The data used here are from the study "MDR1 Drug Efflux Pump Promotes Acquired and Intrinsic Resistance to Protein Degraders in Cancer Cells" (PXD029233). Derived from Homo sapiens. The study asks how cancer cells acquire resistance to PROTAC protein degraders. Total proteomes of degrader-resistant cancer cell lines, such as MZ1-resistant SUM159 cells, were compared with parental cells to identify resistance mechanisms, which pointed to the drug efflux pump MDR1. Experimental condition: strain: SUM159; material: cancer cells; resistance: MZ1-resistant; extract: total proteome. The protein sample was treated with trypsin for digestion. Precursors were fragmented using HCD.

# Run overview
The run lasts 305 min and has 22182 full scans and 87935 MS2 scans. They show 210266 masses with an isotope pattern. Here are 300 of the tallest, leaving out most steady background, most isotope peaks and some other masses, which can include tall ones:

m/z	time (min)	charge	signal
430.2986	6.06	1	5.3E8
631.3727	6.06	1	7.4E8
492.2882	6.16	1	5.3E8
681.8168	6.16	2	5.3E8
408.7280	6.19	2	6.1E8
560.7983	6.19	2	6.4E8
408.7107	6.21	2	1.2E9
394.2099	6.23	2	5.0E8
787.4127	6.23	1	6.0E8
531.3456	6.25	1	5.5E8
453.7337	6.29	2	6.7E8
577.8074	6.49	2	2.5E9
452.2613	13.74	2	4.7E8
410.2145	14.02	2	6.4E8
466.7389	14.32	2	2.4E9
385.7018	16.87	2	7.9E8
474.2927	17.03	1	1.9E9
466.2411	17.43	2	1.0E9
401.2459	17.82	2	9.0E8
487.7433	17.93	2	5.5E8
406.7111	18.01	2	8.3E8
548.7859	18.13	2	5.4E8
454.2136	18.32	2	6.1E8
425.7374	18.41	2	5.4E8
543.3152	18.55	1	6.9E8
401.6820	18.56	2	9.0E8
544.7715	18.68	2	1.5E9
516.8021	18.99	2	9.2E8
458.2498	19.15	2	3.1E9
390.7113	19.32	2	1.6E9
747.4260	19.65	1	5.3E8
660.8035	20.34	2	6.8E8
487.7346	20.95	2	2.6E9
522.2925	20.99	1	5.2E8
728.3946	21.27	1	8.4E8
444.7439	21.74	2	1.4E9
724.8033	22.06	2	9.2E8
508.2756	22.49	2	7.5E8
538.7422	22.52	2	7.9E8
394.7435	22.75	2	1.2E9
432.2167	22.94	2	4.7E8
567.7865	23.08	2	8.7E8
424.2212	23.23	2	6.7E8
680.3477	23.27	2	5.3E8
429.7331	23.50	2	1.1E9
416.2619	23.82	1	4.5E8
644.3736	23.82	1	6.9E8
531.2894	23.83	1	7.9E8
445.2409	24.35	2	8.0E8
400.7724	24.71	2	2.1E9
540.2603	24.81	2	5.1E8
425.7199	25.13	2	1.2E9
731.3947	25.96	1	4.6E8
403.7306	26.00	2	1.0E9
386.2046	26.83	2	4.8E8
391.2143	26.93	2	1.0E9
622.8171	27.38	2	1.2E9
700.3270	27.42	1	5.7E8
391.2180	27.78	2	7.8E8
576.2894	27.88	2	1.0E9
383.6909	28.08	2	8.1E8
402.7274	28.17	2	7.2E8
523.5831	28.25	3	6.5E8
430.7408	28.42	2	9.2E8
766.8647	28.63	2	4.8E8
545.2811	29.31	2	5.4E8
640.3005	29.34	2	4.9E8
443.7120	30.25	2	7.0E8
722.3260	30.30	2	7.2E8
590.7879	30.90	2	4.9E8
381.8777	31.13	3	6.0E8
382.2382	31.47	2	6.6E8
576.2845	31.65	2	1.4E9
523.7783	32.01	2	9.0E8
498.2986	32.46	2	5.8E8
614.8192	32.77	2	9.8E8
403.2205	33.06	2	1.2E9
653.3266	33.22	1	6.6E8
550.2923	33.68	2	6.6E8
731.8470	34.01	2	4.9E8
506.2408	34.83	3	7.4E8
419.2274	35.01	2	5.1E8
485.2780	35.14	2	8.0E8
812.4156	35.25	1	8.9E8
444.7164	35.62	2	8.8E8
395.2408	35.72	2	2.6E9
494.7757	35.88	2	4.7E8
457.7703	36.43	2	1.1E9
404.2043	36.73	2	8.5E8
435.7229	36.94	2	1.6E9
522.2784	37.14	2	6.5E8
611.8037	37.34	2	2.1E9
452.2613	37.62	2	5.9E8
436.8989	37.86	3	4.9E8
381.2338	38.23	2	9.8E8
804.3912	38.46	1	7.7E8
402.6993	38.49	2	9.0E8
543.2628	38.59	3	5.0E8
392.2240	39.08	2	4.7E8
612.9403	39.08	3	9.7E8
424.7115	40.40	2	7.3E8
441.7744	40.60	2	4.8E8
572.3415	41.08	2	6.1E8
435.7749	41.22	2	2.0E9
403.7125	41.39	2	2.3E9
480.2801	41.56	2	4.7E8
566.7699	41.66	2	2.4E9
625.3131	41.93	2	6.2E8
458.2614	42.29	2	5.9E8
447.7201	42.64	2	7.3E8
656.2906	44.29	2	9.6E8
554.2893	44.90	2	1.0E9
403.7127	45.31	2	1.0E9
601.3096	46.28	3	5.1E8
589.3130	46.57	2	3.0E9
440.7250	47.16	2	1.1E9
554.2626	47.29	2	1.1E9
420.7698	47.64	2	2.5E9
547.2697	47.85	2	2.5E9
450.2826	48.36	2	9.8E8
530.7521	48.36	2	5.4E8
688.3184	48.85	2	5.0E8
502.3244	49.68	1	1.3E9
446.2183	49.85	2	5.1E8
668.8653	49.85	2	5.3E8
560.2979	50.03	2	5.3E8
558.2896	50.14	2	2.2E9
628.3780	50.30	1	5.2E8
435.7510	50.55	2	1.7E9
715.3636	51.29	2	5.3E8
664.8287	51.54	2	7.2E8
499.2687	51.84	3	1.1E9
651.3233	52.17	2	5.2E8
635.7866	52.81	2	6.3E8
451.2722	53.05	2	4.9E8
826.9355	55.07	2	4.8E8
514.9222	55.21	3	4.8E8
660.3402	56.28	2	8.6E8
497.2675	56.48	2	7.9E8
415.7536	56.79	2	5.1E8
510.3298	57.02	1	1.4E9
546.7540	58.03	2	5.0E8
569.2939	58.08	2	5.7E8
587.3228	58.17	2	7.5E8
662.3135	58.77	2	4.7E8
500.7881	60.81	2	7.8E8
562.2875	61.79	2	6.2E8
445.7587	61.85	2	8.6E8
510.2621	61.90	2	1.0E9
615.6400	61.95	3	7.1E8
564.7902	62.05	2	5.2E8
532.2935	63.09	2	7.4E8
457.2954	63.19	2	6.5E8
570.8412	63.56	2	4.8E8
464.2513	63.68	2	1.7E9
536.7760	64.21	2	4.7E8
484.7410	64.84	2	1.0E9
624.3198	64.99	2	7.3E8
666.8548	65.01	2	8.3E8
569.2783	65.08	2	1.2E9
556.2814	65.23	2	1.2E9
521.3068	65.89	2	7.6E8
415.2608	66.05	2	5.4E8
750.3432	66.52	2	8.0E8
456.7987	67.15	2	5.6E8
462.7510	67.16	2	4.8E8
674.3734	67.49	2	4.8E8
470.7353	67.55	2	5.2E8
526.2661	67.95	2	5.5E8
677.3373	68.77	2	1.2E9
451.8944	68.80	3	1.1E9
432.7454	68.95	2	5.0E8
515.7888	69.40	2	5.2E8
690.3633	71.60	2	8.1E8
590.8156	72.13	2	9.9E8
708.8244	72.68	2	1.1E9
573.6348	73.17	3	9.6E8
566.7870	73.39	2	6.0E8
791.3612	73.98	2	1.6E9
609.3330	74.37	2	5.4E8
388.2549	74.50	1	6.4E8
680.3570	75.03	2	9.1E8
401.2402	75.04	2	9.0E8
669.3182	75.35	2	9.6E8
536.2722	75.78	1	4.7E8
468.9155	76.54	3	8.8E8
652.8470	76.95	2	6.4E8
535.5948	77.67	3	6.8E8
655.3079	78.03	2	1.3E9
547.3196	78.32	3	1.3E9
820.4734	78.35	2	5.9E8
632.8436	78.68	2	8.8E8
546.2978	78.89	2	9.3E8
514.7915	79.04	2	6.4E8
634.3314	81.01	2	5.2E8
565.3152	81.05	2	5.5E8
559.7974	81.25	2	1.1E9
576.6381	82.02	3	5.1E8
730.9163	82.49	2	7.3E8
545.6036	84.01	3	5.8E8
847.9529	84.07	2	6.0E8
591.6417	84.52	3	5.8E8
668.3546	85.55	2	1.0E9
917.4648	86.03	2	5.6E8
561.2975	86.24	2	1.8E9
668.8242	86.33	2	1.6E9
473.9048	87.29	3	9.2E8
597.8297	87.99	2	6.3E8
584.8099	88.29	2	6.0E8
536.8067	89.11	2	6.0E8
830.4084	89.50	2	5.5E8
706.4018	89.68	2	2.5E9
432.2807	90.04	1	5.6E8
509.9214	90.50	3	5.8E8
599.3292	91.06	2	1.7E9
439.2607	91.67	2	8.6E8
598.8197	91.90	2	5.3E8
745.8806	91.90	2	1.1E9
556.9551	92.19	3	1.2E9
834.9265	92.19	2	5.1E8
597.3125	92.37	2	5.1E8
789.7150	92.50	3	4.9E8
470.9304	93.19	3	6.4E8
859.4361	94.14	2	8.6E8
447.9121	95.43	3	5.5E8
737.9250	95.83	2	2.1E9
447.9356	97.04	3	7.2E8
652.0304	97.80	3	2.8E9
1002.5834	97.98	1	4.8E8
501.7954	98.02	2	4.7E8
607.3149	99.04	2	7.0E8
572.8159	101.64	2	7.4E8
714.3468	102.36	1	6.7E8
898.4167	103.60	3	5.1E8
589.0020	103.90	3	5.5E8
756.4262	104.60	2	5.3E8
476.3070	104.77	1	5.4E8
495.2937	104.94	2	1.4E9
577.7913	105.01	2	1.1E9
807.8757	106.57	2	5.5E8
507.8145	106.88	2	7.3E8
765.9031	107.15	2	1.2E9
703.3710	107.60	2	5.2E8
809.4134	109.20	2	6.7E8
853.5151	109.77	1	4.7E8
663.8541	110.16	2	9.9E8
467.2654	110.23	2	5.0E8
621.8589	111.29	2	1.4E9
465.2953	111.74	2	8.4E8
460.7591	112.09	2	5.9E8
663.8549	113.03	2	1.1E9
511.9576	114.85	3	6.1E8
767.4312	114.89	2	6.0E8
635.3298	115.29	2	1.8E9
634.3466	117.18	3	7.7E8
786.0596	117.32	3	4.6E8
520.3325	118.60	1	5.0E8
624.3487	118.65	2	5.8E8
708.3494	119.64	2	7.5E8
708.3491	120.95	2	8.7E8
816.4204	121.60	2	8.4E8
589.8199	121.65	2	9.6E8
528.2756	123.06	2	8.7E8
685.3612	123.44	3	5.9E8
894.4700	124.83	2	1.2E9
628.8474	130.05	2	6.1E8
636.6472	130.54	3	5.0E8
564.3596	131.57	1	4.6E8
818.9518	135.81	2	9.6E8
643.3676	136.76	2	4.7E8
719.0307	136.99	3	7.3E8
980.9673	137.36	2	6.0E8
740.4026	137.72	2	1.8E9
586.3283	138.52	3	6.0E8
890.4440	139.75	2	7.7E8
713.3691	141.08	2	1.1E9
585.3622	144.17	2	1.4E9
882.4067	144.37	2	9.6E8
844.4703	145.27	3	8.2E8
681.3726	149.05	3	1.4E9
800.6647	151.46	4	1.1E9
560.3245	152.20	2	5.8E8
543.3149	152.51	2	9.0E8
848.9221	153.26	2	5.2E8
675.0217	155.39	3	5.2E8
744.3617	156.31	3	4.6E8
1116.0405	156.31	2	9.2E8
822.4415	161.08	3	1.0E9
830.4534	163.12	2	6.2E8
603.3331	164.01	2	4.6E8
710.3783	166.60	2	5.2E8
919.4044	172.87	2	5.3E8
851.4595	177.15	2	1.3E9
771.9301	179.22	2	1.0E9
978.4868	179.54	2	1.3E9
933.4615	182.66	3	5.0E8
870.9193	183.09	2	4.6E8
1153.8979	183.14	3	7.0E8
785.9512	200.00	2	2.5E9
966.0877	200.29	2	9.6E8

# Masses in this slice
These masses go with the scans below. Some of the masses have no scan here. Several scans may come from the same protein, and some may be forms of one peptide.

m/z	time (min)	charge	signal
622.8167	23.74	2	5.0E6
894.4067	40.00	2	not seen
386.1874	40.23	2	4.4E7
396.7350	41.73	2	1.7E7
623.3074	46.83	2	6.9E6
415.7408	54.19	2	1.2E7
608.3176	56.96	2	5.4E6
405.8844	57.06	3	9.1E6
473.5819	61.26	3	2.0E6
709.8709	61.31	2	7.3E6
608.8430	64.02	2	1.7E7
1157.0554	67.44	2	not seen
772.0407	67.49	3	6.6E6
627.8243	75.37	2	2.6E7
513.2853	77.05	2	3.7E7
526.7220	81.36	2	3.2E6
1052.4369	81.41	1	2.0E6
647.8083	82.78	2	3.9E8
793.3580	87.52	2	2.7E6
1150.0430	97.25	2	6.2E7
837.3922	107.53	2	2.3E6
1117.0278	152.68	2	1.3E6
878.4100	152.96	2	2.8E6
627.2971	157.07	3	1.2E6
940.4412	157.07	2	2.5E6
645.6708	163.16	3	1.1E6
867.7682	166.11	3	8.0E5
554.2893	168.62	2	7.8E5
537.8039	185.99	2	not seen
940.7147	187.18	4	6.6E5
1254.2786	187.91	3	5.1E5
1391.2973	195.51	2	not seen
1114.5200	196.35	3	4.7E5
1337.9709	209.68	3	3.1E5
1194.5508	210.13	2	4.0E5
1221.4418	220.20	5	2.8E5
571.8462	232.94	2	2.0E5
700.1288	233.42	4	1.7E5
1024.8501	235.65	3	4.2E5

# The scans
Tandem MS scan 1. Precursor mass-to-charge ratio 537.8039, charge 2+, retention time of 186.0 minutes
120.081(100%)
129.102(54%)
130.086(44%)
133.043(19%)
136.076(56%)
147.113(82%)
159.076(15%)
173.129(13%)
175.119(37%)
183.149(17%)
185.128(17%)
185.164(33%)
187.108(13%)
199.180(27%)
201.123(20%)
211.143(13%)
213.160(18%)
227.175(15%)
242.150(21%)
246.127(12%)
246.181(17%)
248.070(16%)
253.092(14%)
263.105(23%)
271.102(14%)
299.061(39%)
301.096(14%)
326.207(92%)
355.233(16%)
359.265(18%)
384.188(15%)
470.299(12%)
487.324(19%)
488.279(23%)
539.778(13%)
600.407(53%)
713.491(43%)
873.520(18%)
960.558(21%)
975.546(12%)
Interpretation: (+43.01)-ASC(+57.02)ILQLVK
Probability correct: 85%
Source protein: AP-3 complex subunit delta-1 (AP3D1, O14617)
Labelled peaks: 129.102 y1-H2O; 130.086 y1-NH3; 133.043 immonium C(cam); 147.113 y1; 246.181 y2; 355.233 internal ILQ; 359.265 y3; 470.299 y4-NH3; 487.324 y4; 600.407 y5; 713.491 y6; 873.520 y7; 960.558 y8

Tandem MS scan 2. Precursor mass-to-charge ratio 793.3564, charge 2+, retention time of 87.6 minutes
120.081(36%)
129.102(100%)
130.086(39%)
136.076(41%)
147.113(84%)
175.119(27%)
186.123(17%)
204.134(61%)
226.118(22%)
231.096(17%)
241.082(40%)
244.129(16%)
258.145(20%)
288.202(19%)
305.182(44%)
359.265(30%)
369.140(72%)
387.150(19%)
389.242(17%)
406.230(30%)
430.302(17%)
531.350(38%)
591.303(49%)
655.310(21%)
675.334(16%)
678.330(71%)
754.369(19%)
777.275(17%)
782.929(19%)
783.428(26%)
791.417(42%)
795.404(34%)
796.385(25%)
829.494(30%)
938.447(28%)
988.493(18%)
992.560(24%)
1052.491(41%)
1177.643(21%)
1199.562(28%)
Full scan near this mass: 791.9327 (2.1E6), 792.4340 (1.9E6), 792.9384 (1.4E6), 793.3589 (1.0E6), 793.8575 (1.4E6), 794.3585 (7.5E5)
Interpretation: EEQFNM(+15.99)LSSDLEK
Probability correct: 99%
Source protein: CAP-Gly domain-containing linker protein 1 (CLIP1, P30622)
Labelled peaks: 120.081 immonium F; 129.102 y1-H2O; 130.086 y1-NH3; 147.113 y1; 231.096 a2; 241.082 b2-H2O; 258.145 y2-H2O; 369.140 b3-H2O; 387.150 b3; 389.242 y3; 591.303 y5; 655.310 y11-H2O²⁺; 678.330 y6; 777.275 b6-H2O; 791.417 y7; 938.447 y8; 988.493 y9-CH4SO; 1052.491 y9; 1199.562 y10
Probably mixed in: LREIFGLYGQTTGK/2 at m/z 791.94, with 204.134 y2; 305.182 y3; 406.230 y4; 754.369 y7; 829.494 b7; 992.560 b8; 1177.643 b10

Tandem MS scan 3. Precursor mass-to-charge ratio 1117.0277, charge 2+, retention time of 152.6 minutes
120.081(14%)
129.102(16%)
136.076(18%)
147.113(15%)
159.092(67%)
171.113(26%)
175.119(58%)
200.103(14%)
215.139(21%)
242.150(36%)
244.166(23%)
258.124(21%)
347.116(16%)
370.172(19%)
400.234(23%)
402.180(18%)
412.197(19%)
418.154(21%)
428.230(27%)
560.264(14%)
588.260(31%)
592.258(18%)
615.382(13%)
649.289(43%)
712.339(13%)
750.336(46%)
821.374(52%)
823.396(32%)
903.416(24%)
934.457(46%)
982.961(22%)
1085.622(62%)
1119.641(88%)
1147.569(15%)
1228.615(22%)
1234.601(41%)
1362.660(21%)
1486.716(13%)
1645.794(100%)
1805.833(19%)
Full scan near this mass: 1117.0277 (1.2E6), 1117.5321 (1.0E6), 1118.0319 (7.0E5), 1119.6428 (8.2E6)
Interpretation: AVAWC(+57.02)PWQSNVLATGGGTSDR
Probability correct: 99%
Source protein: Cell division cycle protein 20 homolog (CDC20, Q12834)
Labelled peaks: 159.092 immonium W; 171.113 b2; 175.119 y1; 242.150 b3; 258.124 internal AW; 347.116 internal WC(+57.02); 400.234 a4; 412.197 internal PWQ; 418.154 internal AWC(+57.02); 428.230 b4; 560.264 a5; 588.260 b5; 649.289 y7; 712.339 internal PWQSNV; 750.336 y8; 821.374 y9; 823.396 y16²⁺; 903.416 y17²⁺; 934.457 y10; 1147.569 y12; 1234.601 y13; 1362.660 y14; 1645.794 y16; 1805.833 y17

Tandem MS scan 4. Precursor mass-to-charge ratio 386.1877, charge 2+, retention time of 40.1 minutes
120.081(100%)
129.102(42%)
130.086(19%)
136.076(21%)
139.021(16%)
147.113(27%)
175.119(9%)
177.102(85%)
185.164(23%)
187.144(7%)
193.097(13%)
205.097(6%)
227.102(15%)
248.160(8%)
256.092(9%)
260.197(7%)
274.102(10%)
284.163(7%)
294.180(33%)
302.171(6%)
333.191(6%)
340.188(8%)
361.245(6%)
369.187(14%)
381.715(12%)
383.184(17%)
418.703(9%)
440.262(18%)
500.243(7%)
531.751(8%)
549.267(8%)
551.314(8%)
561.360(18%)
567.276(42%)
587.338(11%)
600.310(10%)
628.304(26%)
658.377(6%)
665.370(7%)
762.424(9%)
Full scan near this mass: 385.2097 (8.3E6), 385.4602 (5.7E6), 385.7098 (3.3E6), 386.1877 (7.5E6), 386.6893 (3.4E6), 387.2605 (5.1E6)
Interpretation: GFGTDFK
Probability correct: 85%
Source protein: Beta-hexosaminidase subunit beta (HEXB, P07686)
Labelled peaks: 120.081 immonium F; 129.102 y1-H2O; 130.086 y1-NH3; 147.113 y1; 177.102 a2; 205.097 b2; 256.092 internal GTD-H2O; 274.102 internal GTD; 294.180 y2; 549.267 y5-H2O; 567.276 y5

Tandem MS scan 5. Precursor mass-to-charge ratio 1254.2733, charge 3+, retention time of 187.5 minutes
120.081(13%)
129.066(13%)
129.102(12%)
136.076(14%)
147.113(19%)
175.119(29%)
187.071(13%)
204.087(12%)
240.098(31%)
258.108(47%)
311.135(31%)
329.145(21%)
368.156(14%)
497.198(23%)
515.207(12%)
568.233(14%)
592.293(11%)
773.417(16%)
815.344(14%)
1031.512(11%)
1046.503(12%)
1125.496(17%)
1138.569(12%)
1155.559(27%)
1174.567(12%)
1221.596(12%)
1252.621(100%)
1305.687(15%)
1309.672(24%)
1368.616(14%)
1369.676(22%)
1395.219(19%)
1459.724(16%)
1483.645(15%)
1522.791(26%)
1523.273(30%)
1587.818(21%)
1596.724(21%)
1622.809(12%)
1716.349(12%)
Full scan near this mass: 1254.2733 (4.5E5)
Interpretation: EQAGEAEGAQAVTQLM(+15.99)VDRLPQFVQSADLEVQER at M+2
Probability correct: 65%
Competing matches: EQAGEAEGAQ(+0.98)AVTQLM(+15.99)VDRLPQFVQSADLEVQER at M+1 (15%); EQAGEAEGAQAVTQ(+0.98)LM(+15.99)VDRLPQFVQSADLEVQER at M+1 (5%)
Either deamidation, or the instrument picked a heavier isotope.
Source protein: AP-3 complex subunit delta-1 (AP3D1, O14617)
Labelled peaks for the first candidate: 120.081 immonium F; 129.066 internal AG; 175.119 y1; 187.071 internal GE; 240.098 b2-H2O; 258.108 b2; 311.135 b3-H2O; 329.145 b3; 368.156 b4-H2O; 497.198 b5-H2O; 515.207 b5; 568.233 b6-H2O; 773.417 y6; 1046.503 y9; 1138.569 y19²⁺; 1174.567 y10; 1309.672 y22²⁺; 1522.791 y27²⁺; 1622.809 y29²⁺

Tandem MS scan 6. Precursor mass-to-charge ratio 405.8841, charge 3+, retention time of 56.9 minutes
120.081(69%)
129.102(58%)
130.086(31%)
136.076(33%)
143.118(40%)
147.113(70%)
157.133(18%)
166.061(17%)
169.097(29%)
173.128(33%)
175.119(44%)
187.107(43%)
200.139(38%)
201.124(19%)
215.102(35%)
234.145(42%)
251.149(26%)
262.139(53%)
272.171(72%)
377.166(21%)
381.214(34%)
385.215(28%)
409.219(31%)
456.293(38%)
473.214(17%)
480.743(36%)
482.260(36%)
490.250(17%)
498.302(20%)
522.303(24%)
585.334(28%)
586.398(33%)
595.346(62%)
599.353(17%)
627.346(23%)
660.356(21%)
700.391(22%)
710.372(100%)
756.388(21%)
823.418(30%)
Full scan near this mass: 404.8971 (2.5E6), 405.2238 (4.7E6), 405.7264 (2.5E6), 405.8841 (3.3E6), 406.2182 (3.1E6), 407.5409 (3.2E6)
Interpretation: AAIHYGILDDK
Probability correct: 99%
Source protein: Cysteine-rich secretory protein LCCL domain-containing 2 (CRISPLD2, Q9H0B8)
Labelled peaks: 129.102 y1-H2O; 130.086 y1-NH3; 136.076 immonium Y; 147.113 y1; 262.139 y2; 377.166 y3; 480.743 y8²⁺; 490.250 y4; 660.356 y6; 823.418 y7

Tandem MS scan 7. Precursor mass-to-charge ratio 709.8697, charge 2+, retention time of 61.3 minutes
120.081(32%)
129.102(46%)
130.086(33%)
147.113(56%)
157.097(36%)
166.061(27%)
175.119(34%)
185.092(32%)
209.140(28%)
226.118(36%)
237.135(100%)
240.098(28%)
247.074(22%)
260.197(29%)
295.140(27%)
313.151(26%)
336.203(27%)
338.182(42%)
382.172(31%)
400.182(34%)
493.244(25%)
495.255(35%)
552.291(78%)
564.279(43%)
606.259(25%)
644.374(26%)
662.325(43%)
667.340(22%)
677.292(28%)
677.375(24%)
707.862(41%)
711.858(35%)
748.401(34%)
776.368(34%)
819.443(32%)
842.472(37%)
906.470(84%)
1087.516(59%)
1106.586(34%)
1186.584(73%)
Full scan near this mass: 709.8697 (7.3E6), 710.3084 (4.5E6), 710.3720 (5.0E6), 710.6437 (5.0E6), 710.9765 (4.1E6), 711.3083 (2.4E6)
Interpretation: SPQSLSAAIAAM(+15.99)QK
Probability correct: 99%
Source protein: Matrix metalloproteinase-14 (MMP14, P50281)
Labelled peaks: 129.102 y1-H2O; 130.086 y1-NH3; 147.113 y1; 157.097 a2; 185.092 b2; 295.140 b3-H2O; 313.151 b3; 382.172 b4-H2O; 400.182 b4; 493.244 y4; 495.255 b5-H2O; 564.279 y5; 748.401 y7; 819.443 y8; 842.472 y9-CH4SO; 906.470 y9; 1106.586 y11

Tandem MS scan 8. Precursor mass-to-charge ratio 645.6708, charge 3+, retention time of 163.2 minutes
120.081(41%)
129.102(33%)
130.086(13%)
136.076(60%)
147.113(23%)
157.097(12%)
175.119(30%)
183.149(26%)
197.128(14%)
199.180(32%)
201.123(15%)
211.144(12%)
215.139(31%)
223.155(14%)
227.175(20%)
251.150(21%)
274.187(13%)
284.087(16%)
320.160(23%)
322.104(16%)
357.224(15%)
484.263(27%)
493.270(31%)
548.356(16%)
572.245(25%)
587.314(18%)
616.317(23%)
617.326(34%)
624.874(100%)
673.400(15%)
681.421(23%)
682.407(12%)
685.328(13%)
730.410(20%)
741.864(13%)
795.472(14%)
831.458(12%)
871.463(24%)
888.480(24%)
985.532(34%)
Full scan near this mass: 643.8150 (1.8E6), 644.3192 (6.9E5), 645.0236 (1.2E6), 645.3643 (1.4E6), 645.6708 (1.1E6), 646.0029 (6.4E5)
Interpretation: ELPLGPADAM(+15.99)ELADHLVK
Probability correct: 60%
Source protein: Integrator complex subunit 1 (INTS1, Q8N201), if the peptide is right
Labelled peaks: 129.102 y1-H2O; 130.086 y1-NH3; 147.113 y1; 215.139 a2; 741.864 y14²⁺; 795.472 y7

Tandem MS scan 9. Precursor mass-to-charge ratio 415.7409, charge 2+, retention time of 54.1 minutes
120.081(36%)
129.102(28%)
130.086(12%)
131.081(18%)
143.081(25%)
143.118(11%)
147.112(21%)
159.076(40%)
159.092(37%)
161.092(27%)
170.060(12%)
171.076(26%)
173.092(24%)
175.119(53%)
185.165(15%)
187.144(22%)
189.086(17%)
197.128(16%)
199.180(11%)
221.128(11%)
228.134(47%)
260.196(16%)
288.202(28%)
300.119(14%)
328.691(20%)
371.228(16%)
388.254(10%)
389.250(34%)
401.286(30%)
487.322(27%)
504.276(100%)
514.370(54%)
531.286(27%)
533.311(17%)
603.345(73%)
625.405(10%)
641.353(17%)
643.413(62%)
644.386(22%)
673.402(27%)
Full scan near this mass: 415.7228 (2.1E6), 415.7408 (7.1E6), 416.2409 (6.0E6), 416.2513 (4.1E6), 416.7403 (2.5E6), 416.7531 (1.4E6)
Interpretation: GGLVDITR
Probability correct: 95%
Source protein: Cysteine-rich secretory protein LCCL domain-containing 2 (CRISPLD2, Q9H0B8)
Labelled peaks: 175.119 y1; 228.134 b3; 389.250 y3; 504.276 y4; 603.345 y5

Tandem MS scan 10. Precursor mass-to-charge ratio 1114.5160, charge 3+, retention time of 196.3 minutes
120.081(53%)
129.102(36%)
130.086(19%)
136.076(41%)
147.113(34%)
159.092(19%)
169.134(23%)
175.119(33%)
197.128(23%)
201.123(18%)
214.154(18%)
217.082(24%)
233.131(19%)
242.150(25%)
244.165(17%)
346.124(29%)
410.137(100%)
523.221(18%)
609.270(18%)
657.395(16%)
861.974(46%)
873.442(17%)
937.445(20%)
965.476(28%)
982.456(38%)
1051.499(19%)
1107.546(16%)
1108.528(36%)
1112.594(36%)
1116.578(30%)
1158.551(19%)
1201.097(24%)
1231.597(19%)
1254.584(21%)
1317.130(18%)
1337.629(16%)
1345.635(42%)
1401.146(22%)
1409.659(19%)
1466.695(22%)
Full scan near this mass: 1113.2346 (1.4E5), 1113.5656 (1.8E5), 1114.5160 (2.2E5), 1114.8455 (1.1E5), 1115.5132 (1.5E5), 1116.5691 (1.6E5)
Interpretation: DFM(+15.99)IQGGDFVNGDGTGVASIYRGPFADEN(+0.98)FK
Probability correct: 45%
Competing matches: DFM(+15.99)IQGGDFVNGDGTGVASIYRGPFADENFK at M+1 (10%)
Either deamidation, or the instrument picked a heavier isotope.
Source protein: Peptidyl-prolyl cis-trans isomerase H (PPIH, O43447), if the peptide is right
Labelled peaks for the first candidate: 120.081 immonium F; 129.102 y1-H2O; 130.086 y1-NH3; 136.076 immonium Y; 147.113 y1; 410.137 b3; 523.221 b4; 965.476 y18²⁺; 1051.499 y20²⁺; 1108.528 y21²⁺; 1231.597 y23²⁺; 1337.629 y26-NH3²⁺; 1401.146 y27-H2O²⁺; 1466.695 y28²⁺

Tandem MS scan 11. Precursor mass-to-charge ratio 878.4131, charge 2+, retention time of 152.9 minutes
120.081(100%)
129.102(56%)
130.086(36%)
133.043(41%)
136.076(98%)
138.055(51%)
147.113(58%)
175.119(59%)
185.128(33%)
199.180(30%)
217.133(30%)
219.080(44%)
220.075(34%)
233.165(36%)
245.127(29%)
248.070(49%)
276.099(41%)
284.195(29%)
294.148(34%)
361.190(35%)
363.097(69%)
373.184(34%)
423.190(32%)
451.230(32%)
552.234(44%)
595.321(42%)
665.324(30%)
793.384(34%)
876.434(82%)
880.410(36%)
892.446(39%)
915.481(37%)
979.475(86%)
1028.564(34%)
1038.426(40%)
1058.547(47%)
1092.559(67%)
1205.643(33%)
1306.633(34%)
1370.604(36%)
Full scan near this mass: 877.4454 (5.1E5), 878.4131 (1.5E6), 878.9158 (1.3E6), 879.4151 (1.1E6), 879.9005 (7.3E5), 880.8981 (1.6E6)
Interpretation: C(+57.02)SDSTLLSNLLEEM(+15.99)K
Probability correct: 99%
Source protein: AP-3 complex subunit delta-1 (AP3D1, O14617)
Labelled peaks: 129.102 y1-H2O; 130.086 y1-NH3; 133.043 a1; 147.113 y1; 220.075 a2; 248.070 b2; 294.148 y2; 363.097 b3; 423.190 y3; 552.234 y4; 892.446 y7; 915.481 y8-CH4SO; 979.475 y8; 1028.564 y9-CH4SO; 1092.559 y9; 1205.643 y10

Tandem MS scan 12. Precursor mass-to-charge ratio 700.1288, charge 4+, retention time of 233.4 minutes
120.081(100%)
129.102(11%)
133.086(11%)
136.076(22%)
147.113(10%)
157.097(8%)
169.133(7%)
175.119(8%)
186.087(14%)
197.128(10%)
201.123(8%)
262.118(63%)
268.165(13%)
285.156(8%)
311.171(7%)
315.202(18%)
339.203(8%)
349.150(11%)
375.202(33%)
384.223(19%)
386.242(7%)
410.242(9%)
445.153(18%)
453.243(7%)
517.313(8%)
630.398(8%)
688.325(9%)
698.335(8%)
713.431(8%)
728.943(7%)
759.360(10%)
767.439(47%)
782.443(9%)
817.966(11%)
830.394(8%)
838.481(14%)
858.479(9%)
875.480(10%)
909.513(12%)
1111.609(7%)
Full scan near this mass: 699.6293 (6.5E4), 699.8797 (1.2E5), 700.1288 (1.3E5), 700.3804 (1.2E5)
Interpretation: AFLADPSAFVAAAPVAADTTAAPAAAAAPAK at M+1
Probability correct: 60%
Source protein: Putative ribosomal protein uL10-like (RPLP0P6, Q8NHW5), if the peptide is right
Labelled peaks: 120.081 immonium F; 129.102 y1-H2O; 147.113 y1; 201.123 y2-NH3; 268.165 internal APV; 285.156 internal AAAA; 311.171 internal AAAP; 315.202 y3; 339.203 internal AAPV; 384.223 y9²⁺; 386.242 y4; 453.243 internal PAAAAA; 767.439 y9; 838.481 y10; 909.513 y11; 1111.609 y13

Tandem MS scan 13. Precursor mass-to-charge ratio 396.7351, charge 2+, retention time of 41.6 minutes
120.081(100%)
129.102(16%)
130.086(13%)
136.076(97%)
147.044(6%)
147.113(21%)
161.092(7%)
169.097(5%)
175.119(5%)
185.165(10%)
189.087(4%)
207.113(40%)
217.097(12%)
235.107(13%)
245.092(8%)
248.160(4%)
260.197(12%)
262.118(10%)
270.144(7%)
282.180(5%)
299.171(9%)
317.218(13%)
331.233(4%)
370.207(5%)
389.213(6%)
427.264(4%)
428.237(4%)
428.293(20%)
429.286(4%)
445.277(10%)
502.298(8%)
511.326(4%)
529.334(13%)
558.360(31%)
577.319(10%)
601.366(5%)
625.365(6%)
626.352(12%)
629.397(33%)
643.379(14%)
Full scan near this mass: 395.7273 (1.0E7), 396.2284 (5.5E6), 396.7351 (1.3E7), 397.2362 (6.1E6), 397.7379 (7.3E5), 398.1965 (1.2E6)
Interpretation: YAIQGLK
Probability correct: 95%
Source protein: Matrix metalloproteinase-14 (MMP14, P50281)
Labelled peaks: 129.102 y1-H2O; 130.086 y1-NH3; 136.076 immonium Y; 147.113 y1; 207.113 a2; 217.097 b2-H2O; 235.107 b2; 260.197 y2; 299.171 internal IQG; 317.218 y3; 370.207 internal AIQG; 427.264 y4-H2O; 445.277 y4; 558.360 y5; 629.397 y6

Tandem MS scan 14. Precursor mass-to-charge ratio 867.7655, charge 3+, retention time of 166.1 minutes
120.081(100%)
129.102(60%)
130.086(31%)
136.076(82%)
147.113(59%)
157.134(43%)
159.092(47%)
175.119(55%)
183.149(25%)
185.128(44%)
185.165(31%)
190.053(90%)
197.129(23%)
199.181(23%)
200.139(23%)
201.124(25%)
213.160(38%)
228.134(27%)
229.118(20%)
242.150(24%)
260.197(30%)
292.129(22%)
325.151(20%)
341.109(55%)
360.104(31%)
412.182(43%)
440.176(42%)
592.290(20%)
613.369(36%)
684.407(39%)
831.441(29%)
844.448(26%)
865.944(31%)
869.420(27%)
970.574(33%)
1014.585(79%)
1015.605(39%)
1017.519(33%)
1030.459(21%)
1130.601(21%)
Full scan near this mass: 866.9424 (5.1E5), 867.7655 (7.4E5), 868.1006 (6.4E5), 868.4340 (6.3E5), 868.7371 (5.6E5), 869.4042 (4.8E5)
Interpretation: WSGSQQVEQPTGSVLWM(+15.99)APEVIR
Probability correct: 90%
Source protein: RAF proto-oncogene serine/threonine-protein kinase (RAF1, P04049)
Labelled peaks: 159.092 immonium W; 175.119 y1; 613.369 y5; 684.407 y6; 831.441 y7; 1017.519 y8; 1030.459 b9; 1130.601 y9

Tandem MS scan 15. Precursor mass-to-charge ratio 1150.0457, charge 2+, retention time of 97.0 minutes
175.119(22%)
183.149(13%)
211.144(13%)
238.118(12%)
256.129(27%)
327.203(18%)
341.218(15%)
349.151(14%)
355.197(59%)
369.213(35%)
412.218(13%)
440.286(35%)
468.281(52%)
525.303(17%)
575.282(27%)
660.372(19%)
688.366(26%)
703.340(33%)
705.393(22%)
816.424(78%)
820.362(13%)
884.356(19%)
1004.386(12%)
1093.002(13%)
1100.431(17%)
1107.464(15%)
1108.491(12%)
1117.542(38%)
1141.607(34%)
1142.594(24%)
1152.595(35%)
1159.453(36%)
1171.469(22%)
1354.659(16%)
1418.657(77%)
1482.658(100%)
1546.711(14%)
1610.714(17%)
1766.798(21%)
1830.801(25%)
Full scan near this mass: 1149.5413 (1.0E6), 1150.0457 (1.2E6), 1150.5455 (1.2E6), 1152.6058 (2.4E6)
Interpretation: MC(+57.02)GNTM(+15.99)SVPLLTDAATVSGAER at M+2
Probability correct: 25%
Competing matches: EAARQSLQQC(+57.02)GEEGQSAHRR at M+1 (25%); M(+15.99)C(+57.02)GNTMSVPLLTDAATVSGAER at M+2 (5%)
Source protein: Acyl-protein thioesterase 2 (LYPLA2, O95372), if the peptide is right
Labelled peaks for the first candidate: 175.119 y1; 1107.464 b10

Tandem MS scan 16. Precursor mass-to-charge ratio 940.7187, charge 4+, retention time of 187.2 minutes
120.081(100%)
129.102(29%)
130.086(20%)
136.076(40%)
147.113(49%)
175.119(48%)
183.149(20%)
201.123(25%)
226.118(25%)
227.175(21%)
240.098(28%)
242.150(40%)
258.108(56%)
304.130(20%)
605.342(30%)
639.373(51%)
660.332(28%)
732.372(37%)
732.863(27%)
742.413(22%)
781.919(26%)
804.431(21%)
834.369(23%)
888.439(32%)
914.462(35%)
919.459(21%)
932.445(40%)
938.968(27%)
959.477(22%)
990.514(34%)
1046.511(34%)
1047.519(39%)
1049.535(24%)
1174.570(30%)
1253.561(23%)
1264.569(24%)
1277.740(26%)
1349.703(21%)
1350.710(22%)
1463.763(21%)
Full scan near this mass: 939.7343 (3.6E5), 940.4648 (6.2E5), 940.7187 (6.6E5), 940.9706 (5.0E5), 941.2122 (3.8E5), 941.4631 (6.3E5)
Interpretation: EQAGEAEGAQAVTQLM(+15.99)VDRLPQFVQSADLEVQER at M+1
Probability correct: 55%
Source protein: AP-3 complex subunit delta-1 (AP3D1, O14617), if the peptide is right
Labelled peaks: 120.081 immonium F; 175.119 y1; 240.098 b2-H2O; 258.108 b2; 660.332 y5; 888.439 y7; 959.477 y8; 1046.511 y9; 1047.519 y9 isotope; 1174.570 y10

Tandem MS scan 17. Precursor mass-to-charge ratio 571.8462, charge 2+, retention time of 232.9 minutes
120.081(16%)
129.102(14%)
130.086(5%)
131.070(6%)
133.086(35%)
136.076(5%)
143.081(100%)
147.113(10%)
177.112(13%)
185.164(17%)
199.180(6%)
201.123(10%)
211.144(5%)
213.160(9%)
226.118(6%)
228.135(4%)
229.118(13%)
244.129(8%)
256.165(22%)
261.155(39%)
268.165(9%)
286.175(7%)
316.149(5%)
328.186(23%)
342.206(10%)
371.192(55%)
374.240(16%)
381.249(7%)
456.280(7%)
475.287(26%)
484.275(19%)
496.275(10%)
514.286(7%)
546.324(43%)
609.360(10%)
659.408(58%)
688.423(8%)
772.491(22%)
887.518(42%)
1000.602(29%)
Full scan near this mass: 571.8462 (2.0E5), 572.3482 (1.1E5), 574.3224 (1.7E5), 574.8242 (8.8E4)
Interpretation: (+43.01)-VLDIIATINK
Probability correct: 90%
Source protein: Beta-hexosaminidase subunit beta (HEXB, P07686)
Labelled peaks: 129.102 y1-H2O; 130.086 y1-NH3; 143.081 b1; 147.113 y1; 201.123 internal LD-CO; 228.135 internal IN; 229.118 internal LD; 244.129 y2-NH3; 256.165 b2; 261.155 y2; 268.165 internal IAT-H2O; 286.175 internal IAT; 371.192 b3; 374.240 y3; 456.280 a4; 475.287 y4; 484.275 b4; 546.324 y5; 659.408 y6; 772.491 y7; 887.518 y8; 1000.602 y9

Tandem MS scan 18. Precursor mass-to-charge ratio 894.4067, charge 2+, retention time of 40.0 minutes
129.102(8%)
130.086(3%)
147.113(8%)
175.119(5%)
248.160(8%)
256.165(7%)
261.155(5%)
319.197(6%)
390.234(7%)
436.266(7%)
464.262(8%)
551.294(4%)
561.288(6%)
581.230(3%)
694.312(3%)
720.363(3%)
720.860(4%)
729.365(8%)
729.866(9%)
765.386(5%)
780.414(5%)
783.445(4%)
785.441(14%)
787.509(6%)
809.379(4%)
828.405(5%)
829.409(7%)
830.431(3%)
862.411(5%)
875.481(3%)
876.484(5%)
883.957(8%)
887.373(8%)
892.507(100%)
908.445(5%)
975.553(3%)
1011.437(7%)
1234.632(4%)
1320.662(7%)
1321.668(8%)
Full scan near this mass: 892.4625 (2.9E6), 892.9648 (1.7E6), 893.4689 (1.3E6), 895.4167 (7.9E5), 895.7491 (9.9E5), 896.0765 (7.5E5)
Interpretation: AEDQHLVEM(+15.99)EDTLNK
Probability correct: 90%
Source protein: CAP-Gly domain-containing linker protein 1 (CLIP1, P30622)
Labelled peaks: 129.102 y1-H2O; 130.086 y1-NH3; 147.113 y1; 261.155 y2; 581.230 b5; 694.312 b6; 862.411 prec-CH4SO²⁺

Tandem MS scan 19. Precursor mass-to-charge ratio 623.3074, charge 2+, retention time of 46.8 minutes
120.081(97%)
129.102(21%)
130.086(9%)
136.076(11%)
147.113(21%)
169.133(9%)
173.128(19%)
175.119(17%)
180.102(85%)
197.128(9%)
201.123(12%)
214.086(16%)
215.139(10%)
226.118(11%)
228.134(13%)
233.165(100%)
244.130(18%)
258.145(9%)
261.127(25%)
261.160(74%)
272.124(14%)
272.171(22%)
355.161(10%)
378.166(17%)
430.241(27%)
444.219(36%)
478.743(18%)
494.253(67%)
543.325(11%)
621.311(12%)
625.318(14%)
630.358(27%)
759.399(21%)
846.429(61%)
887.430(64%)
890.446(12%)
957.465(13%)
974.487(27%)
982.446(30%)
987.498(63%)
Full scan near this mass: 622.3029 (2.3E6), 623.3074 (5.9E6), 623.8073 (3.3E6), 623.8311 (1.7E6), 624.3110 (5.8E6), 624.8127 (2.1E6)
Interpretation: N(+0.98)GVQSESLGTPR
Probability correct: 95%
Source protein: Cysteine-rich secretory protein LCCL domain-containing 2 (CRISPLD2, Q9H0B8)
Labelled peaks: 175.119 y1; 244.130 a3; 258.145 internal SLG; 272.124 b3; 272.171 y2; 430.241 y4; 478.743 y9-H2O²⁺; 543.325 y5; 630.358 y6; 759.399 y7; 846.429 y8; 957.465 y9-NH3; 974.487 y9

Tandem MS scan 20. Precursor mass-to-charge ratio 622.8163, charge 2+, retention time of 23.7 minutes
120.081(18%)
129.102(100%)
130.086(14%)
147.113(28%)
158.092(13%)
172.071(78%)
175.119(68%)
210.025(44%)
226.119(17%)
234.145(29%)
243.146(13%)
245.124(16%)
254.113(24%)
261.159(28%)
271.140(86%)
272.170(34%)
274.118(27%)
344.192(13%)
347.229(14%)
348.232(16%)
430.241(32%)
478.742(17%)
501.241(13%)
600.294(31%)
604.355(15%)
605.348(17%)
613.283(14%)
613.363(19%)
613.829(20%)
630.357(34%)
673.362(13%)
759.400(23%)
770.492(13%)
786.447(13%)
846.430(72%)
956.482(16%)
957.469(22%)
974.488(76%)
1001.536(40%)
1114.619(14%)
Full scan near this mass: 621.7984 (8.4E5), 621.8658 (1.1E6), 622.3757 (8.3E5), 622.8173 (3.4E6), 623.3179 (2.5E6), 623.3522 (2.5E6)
Relative to scan 19, this peptide measures about 0.98 Da lighter. The peaks in common include scan 19's y1, y2, y4, y6, y7, y8 and y9. Moved by the same mass: scan 19's b3 to 271.140.
Interpretation: NGVQSESLGTPR
Probability correct: 99%
Source protein: Cysteine-rich secretory protein LCCL domain-containing 2 (CRISPLD2, Q9H0B8)
Labelled peaks: 158.092 y1-NH3; 172.071 b2; 175.119 y1; 243.146 a3; 254.113 b3-NH3; 271.140 b3; 272.170 y2; 430.241 y4; 478.742 y9-H2O²⁺; 630.357 y6; 759.400 y7; 846.430 y8; 956.482 y9-H2O; 957.469 y9-NH3; 974.488 y9

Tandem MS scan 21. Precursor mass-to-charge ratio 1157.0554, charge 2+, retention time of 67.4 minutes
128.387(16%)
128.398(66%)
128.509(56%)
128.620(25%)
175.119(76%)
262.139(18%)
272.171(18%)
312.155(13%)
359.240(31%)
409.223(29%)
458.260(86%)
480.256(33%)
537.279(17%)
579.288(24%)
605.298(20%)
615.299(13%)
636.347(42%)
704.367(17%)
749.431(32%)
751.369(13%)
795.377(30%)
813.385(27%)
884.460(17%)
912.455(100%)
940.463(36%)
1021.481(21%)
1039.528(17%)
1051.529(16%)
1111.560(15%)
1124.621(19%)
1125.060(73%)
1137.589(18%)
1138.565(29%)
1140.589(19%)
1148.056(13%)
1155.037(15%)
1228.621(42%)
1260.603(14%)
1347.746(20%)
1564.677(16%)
Interpretation: TAVHAGVISNESGGDVDVM(+15.99)PVDK
Probability correct: 90%
Source protein: Cysteine-rich secretory protein LCCL domain-containing 2 (CRISPLD2, Q9H0B8)
Labelled peaks: 262.139 y2; 312.155 internal PVD; 409.223 b4; 458.260 y4; 480.256 b5; 537.279 b6; 605.298 y5; 636.347 b7; 704.367 y6; 749.431 b8; 1021.481 y20²⁺; 1125.060 prec-CH4SO²⁺; 1148.056 prec-H2O²⁺; 1564.677 y15

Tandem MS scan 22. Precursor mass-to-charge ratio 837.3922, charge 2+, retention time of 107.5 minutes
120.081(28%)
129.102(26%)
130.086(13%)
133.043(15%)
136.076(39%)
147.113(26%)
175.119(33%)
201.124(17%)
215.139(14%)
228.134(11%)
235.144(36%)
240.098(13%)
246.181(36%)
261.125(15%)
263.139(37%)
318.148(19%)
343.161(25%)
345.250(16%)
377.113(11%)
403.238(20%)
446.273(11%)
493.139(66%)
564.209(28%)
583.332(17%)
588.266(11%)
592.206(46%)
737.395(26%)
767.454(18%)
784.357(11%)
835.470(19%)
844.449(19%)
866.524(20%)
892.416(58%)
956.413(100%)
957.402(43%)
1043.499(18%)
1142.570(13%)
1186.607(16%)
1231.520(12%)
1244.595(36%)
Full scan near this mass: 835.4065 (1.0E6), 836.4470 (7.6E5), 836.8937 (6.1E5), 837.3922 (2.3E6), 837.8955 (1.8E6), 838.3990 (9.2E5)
Interpretation: VYLDNLPSASM(+15.99)YER
Probability correct: 60%
Source protein: Peptidylprolyl isomerase domain and WD repeat-containing protein 1 (PPWD1, Q96BP3), if the peptide is right
Labelled peaks: 136.076 immonium Y; 175.119 y1; 235.144 a2; 263.139 b2; 343.161 internal LDN; 588.266 b5-NH3; 892.416 y8-CH4SO; 956.413 y8; 1043.499 b10-NH3

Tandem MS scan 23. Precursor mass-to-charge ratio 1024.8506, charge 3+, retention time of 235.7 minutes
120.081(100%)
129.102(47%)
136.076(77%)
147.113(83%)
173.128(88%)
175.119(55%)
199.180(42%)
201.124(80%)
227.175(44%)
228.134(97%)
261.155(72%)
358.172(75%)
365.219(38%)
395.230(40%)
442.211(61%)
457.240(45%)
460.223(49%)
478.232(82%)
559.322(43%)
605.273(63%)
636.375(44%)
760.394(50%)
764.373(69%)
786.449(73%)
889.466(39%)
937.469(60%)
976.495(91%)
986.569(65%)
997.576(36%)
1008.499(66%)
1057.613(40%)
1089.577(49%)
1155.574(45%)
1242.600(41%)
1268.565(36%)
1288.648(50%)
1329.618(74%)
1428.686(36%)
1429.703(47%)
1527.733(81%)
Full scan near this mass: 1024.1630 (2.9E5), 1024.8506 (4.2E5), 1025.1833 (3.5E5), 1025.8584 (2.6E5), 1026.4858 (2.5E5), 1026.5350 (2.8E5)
Interpretation: (+43.01)-SNLVGM(+15.99)GVIPLEYLPGENADALGLTGQER
Probability correct: 40%
Source protein: Cytoplasmic aconitate hydratase (ACO1, P21399), if the peptide is right
Labelled peaks: 136.076 immonium Y; 175.119 y1; 358.172 b3; 457.240 b4; 760.394 y7; 764.373 y15²⁺; 1527.733 y15

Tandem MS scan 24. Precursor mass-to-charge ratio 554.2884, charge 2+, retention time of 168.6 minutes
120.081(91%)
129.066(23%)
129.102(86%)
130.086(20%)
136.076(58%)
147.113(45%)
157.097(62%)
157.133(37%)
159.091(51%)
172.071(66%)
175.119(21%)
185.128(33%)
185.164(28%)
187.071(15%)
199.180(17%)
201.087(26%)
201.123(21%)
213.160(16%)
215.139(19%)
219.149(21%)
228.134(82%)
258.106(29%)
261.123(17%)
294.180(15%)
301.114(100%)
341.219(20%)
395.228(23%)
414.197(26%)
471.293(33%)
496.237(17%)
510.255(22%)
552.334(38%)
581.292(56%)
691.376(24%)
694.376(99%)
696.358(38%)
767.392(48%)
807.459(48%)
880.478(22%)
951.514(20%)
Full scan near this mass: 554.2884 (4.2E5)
Interpretation: (+43.01)-GAEILADTFK
Probability correct: 85%
Source protein: N(G),N(G)-dimethylarginine dimethylaminohydrolase 1 (DDAH1, O94760)
Labelled peaks: 120.081 immonium F; 129.102 y1-H2O; 130.086 y1-NH3; 147.113 y1; 172.071 b2; 294.180 y2; 301.114 b3; 395.228 y3; 414.197 b4; 510.255 y4; 581.292 y5; 694.376 y6; 807.459 y7

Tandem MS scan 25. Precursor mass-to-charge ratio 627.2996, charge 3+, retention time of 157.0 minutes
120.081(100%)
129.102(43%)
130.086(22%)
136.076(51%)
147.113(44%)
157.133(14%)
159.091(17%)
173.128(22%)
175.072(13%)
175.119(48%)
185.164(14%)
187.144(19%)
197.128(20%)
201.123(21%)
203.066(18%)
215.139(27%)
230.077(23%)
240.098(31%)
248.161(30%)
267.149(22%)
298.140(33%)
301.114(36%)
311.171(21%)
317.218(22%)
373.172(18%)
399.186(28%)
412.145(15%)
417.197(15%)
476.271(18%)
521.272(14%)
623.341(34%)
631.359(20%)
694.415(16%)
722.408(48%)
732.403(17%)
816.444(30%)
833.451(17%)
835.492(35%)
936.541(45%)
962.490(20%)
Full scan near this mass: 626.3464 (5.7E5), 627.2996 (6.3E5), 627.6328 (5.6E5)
Interpretation: NDALEM(+15.99)VEETTWQGLK
Probability correct: 99%
Source protein: Very long-chain specific acyl-CoA dehydrogenase, mitochondrial (ACADVL, P49748)
Labelled peaks: 129.102 y1-H2O; 130.086 y1-NH3; 147.113 y1; 159.091 immonium W; 230.077 b2; 301.114 b3; 317.218 y3; 631.359 y5; 732.403 y6; 833.451 y7; 962.490 y8

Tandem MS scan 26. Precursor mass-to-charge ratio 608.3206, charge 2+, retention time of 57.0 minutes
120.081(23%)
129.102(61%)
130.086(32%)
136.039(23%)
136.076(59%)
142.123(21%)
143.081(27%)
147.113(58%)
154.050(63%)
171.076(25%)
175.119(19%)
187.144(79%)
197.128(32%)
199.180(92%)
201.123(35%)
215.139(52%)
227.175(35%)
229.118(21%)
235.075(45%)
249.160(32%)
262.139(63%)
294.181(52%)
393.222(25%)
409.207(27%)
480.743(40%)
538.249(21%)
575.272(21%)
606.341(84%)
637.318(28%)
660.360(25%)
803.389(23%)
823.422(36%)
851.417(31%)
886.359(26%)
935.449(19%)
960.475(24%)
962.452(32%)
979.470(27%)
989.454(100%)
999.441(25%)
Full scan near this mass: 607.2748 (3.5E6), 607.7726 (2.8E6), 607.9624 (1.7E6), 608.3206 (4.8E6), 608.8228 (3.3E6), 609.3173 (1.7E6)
The same neutral mass as scan 6, in a different charge state and at about the same time. The peaks in common include that scan's y1, y2, y6, y7 and y8²⁺.
Interpretation: AAIHYGILDDK
Probability correct: 99%
Source protein: Cysteine-rich secretory protein LCCL domain-containing 2 (CRISPLD2, Q9H0B8)
Labelled peaks: 129.102 y1-H2O; 130.086 y1-NH3; 136.076 immonium Y; 143.081 b2; 147.113 y1; 262.139 y2; 393.222 b4; 480.743 y8²⁺; 660.360 y6; 823.422 y7; 960.475 y8
Probably mixed in: SM(+15.99)QDVVEDFK/2 at m/z 607.27, with 235.075 b2; 294.181 y2; 409.207 y3; 538.249 y4; 637.318 y5; 851.417 y7; 979.470 y8

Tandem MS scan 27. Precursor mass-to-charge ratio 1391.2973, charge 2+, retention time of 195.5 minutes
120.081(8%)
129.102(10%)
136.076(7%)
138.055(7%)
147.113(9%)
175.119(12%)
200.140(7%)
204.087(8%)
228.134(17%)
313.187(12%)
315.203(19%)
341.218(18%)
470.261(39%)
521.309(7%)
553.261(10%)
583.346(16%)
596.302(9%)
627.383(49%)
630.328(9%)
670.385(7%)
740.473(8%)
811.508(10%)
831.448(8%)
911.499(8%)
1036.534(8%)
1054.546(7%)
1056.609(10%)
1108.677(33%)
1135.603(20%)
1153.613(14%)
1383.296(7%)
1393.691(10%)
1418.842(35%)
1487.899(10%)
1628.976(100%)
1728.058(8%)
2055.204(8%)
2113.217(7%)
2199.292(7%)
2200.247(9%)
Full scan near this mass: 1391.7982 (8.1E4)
Interpretation: NLLEISGPETVPLPNVPSIALPSKPAK
Probability correct: 99%
Source protein: Charged multivesicular body protein 4b (CHMP4B, Q9H444)
Labelled peaks: 129.102 y1-H2O; 147.113 y1; 200.140 a2; 228.134 b2; 313.187 internal PSK; 315.203 y3; 341.218 b3; 470.261 b4; 521.309 internal PLPNV; 583.346 b5; 627.383 y6; 670.385 b6; 740.473 y7; 811.508 y8; 1036.534 b10-H2O; 1054.546 b10; 1056.609 y21²⁺; 1108.677 y11; 1135.603 b11-H2O; 1153.613 b11; 1418.842 y14; 1628.976 y16; 1728.058 y17; 2055.204 y20

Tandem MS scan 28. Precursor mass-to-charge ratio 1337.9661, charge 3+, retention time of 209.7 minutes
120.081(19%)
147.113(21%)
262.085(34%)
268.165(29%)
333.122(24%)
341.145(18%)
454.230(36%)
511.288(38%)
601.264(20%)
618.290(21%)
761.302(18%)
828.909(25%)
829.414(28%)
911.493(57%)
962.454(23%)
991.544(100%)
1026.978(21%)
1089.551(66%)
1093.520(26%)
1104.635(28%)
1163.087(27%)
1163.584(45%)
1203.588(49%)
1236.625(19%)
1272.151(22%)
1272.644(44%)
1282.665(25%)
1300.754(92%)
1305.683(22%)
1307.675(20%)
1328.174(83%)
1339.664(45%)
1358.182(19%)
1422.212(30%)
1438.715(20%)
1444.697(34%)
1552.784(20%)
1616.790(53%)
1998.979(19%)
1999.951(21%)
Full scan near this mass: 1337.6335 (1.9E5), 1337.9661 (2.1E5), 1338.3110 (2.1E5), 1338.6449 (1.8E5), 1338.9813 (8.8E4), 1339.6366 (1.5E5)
Interpretation: ATIANM(+15.99)C(+57.02)PEYGATAAFFPVDEVSITYLVQTGRDEEK at M+2
Probability correct: 90%
Source protein: Cytoplasmic aconitate hydratase (ACO1, P21399)
Labelled peaks: 120.081 immonium F; 147.113 y1; 268.165 b3-H2O; 333.122 internal ANM(+15.99); 454.230 b5-NH3; 601.264 b6-NH3; 618.290 b6; 761.302 b7-NH3; 962.454 y8; 1089.551 y19²⁺; 1163.087 y20²⁺; 1163.584 y20²⁺ isotope; 1236.625 y21²⁺; 1272.151 y22²⁺; 1272.644 y22²⁺ isotope; 1358.182 y24²⁺; 1422.212 y26²⁺; 1438.715 y12; 1616.790 y29²⁺

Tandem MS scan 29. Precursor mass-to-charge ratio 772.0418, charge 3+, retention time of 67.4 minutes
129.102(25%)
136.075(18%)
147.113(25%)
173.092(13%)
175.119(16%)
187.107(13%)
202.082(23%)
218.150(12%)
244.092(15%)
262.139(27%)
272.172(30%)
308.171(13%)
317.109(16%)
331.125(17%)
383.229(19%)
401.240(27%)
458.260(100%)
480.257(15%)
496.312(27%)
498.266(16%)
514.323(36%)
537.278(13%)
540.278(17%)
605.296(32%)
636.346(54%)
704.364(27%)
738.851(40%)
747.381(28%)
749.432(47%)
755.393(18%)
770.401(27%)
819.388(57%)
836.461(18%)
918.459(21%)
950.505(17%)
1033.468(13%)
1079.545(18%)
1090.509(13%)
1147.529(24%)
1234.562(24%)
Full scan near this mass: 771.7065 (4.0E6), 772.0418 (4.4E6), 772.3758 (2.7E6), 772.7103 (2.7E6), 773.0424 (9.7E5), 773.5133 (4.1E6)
Interpretation: TAVHAGVISNESGGDVDVM(+15.99)PVDK at M+1
Probability correct: 99%
Source protein: Cysteine-rich secretory protein LCCL domain-containing 2 (CRISPLD2, Q9H0B8)
Labelled peaks: 129.102 y1-H2O; 147.113 y1; 173.092 b2; 202.082 internal SN; 244.092 internal NE; 262.139 y2; 308.171 internal AVH; 317.109 internal SGGD; 331.125 internal SNE; 458.260 y4; 480.257 b5; 537.278 b6; 540.278 b11²⁺; 605.296 y5; 636.346 b7; 704.364 y6; 738.851 b16-H2O²⁺; 749.432 b8; 755.393 y7-CH4SO; 819.388 y7; 836.461 b9; 918.459 y8; 950.505 b10; 1079.545 b11; 1090.509 y10; 1147.529 y11; 1234.562 y12

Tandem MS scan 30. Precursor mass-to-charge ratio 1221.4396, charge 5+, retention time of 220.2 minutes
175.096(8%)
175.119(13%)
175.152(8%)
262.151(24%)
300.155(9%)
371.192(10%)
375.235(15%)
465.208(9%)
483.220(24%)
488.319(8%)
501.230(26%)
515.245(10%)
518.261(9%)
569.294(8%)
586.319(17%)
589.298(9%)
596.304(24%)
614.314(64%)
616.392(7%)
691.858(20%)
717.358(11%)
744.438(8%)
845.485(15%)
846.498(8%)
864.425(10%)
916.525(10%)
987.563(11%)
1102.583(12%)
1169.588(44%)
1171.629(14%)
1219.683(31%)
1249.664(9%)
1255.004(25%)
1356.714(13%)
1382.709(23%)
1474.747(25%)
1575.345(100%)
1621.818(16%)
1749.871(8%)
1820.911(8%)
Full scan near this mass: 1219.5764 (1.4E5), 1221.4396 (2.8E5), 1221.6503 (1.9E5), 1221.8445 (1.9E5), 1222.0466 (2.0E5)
Interpretation: none found

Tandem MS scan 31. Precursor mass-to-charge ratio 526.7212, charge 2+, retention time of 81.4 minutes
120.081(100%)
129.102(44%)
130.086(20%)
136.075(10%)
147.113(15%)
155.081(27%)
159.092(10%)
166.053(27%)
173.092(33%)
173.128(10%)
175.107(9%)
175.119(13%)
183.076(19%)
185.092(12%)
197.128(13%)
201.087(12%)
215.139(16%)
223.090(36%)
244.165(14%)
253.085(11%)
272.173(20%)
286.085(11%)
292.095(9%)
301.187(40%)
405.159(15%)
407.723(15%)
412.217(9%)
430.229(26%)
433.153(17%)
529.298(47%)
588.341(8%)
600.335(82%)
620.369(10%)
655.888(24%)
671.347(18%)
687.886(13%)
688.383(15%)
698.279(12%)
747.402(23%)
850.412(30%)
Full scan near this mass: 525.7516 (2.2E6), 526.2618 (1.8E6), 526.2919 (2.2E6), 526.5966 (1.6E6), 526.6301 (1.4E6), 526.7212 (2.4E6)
Interpretation: ELENWAGSM(+15.99)
Probability correct: 90%
Source protein: Charged multivesicular body protein 4b (CHMP4B, Q9H444)
Labelled peaks: 159.092 immonium W; 166.053 y1; 215.139 a2; 253.085 y2; 292.095 y3-H2O

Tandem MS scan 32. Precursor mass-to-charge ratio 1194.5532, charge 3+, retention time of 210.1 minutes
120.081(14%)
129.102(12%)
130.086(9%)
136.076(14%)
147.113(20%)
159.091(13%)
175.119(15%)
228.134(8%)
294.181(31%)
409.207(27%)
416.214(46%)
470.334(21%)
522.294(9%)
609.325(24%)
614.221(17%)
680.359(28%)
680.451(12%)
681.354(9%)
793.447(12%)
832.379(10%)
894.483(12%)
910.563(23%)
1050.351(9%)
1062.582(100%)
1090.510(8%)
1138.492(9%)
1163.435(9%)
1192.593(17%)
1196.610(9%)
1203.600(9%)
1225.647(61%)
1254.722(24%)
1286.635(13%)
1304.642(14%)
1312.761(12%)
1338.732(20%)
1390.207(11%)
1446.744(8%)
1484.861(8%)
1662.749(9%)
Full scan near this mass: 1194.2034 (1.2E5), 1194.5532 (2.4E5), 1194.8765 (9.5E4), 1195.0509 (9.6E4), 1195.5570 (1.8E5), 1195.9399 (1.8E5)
Interpretation: ADPNHLVDDLLTPC(+57.02)SPGDPGAIEM(+15.99)TWMDVPGDK at M+2
Probability correct: 30%
Competing matches: ADPNHLVDDLLTPC(+57.02)SPGDPGAIEMTWM(+15.99)DVPGDK at M+2 (30%)
Too few site-determining ions to place the modification firmly.
Source protein: Vacuolar protein sorting-associated protein 4B (VPS4B, O75351), if the peptide is right
Labelled peaks for the first candidate: 129.102 y1-H2O; 130.086 y1-NH3; 147.113 y1; 159.091 immonium W; 416.214 y4; 614.221 internal PC(+57.02)SPGD; 1090.510 b10; 1138.492 y21²⁺; 1203.600 b11; 1286.635 b12-H2O; 1304.642 b12; 1662.749 y15

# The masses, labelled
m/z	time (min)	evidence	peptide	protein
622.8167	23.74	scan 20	NGVQSESLGTPR	CRISPLD2
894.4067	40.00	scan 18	AEDQHLVEM(+15.99)EDTLNK	CLIP1
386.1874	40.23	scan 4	GFGTDFK	HEXB
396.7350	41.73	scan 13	YAIQGLK	MMP14
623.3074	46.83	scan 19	N(+0.98)GVQSESLGTPR	CRISPLD2
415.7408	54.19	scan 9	GGLVDITR	CRISPLD2
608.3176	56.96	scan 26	AAIHYGILDDK	CRISPLD2
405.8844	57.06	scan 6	AAIHYGILDDK	CRISPLD2
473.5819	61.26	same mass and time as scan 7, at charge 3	SPQSLSAAIAAM(+15.99)QK	MMP14
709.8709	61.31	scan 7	SPQSLSAAIAAM(+15.99)QK	MMP14
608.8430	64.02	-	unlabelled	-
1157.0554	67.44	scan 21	TAVHAGVISNESGGDVDVM(+15.99)PVDK	CRISPLD2
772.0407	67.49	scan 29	TAVHAGVISNESGGDVDVM(+15.99)PVDK at M+1	CRISPLD2
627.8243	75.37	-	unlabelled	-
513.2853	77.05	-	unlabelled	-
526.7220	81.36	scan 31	ELENWAGSM(+15.99)	CHMP4B
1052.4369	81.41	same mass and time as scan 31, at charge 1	ELENWAGSM(+15.99)	CHMP4B
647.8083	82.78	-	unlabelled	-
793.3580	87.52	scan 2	EEQFNM(+15.99)LSSDLEK	CLIP1
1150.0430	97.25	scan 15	MC(+57.02)GNTM(+15.99)SVPLLTDAATVSGAER at M+2 (only a guess)	LYPLA2, if the peptide is right
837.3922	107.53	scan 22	VYLDNLPSASM(+15.99)YER (uncertain)	PPWD1, if the peptide is right
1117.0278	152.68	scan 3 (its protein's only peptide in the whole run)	AVAWC(+57.02)PWQSNVLATGGGTSDR	CDC20 (rests on one peptide)
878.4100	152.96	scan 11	C(+57.02)SDSTLLSNLLEEM(+15.99)K	AP3D1
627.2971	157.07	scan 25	NDALEM(+15.99)VEETTWQGLK	ACADVL
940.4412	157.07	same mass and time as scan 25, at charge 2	NDALEM(+15.99)VEETTWQGLK	ACADVL
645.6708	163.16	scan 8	ELPLGPADAM(+15.99)ELADHLVK (uncertain)	INTS1, if the peptide is right
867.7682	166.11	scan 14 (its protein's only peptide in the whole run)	WSGSQQVEQPTGSVLWM(+15.99)APEVIR	RAF1 (rests on one peptide)
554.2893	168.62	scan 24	(+43.01)-GAEILADTFK	DDAH1
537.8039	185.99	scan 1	(+43.01)-ASC(+57.02)ILQLVK	AP3D1
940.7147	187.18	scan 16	EQAGEAEGAQAVTQLM(+15.99)VDRLPQFVQSADLEVQER at M+1 (uncertain)	AP3D1, if the peptide is right
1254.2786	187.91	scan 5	EQAGEAEGAQAVTQLM(+15.99)VDRLPQFVQSADLEVQER at M+2 (uncertain)	AP3D1
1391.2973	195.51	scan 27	NLLEISGPETVPLPNVPSIALPSKPAK	CHMP4B
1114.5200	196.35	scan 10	DFM(+15.99)IQGGDFVNGDGTGVASIYRGPFADEN(+0.98)FK (only a guess)	PPIH, if the peptide is right
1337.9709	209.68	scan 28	ATIANM(+15.99)C(+57.02)PEYGATAAFFPVDEVSITYLVQTGRDEEK at M+2	ACO1
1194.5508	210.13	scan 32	ADPNHLVDDLLTPC(+57.02)SPGDPGAIEM(+15.99)TWMDVPGDK at M+2 (only a guess)	VPS4B, if the peptide is right
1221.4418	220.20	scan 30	unlabelled	-
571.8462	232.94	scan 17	(+43.01)-VLDIIATINK	HEXB
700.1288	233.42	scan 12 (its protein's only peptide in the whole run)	AFLADPSAFVAAAPVAADTTAAPAAAAAPAK at M+1 (uncertain)	RPLP0P6, if the peptide is right (rests on one peptide)
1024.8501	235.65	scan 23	(+43.01)-SNLVGM(+15.99)GVIPLEYLPGENADALGLTGQER (only a guess)	ACO1, if the peptide is right

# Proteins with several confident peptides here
- Scans 1, 5 and 11: 3 peptides of AP-3 complex subunit delta-1 (AP3D1, O14617). These scans cover residues 538-580 and 1133-1147 of its 1153 residues. Scan 16 may belong here too.
- Scans 2 and 18: 2 peptides of CAP-Gly domain-containing linker protein 1 (CLIP1, P30622). These scans cover residues 720-734 and 885-897 of its 1438 residues.
- Scans 4 and 17: 2 peptides of Beta-hexosaminidase subunit beta (HEXB, P07686). These scans cover residues 375-381 and 391-400 of its 556 residues.
- Scans 6, 9, 19, 20, 21, 26 and 29: 4 peptides of Cysteine-rich secretory protein LCCL domain-containing 2 (CRISPLD2, Q9H0B8). These scans cover residues 334-352, 442-464 and 474-485 of its 497 residues.
- Scans 7 and 13: 2 peptides of Matrix metalloproteinase-14 (MMP14, P50281). These scans cover residues 57-70 and 112-118 of its 582 residues.
- Scans 27 and 31: 2 peptides of Charged multivesicular body protein 4b (CHMP4B, Q9H444). These scans cover residues 179-205 and 216-224 of its 224 residues.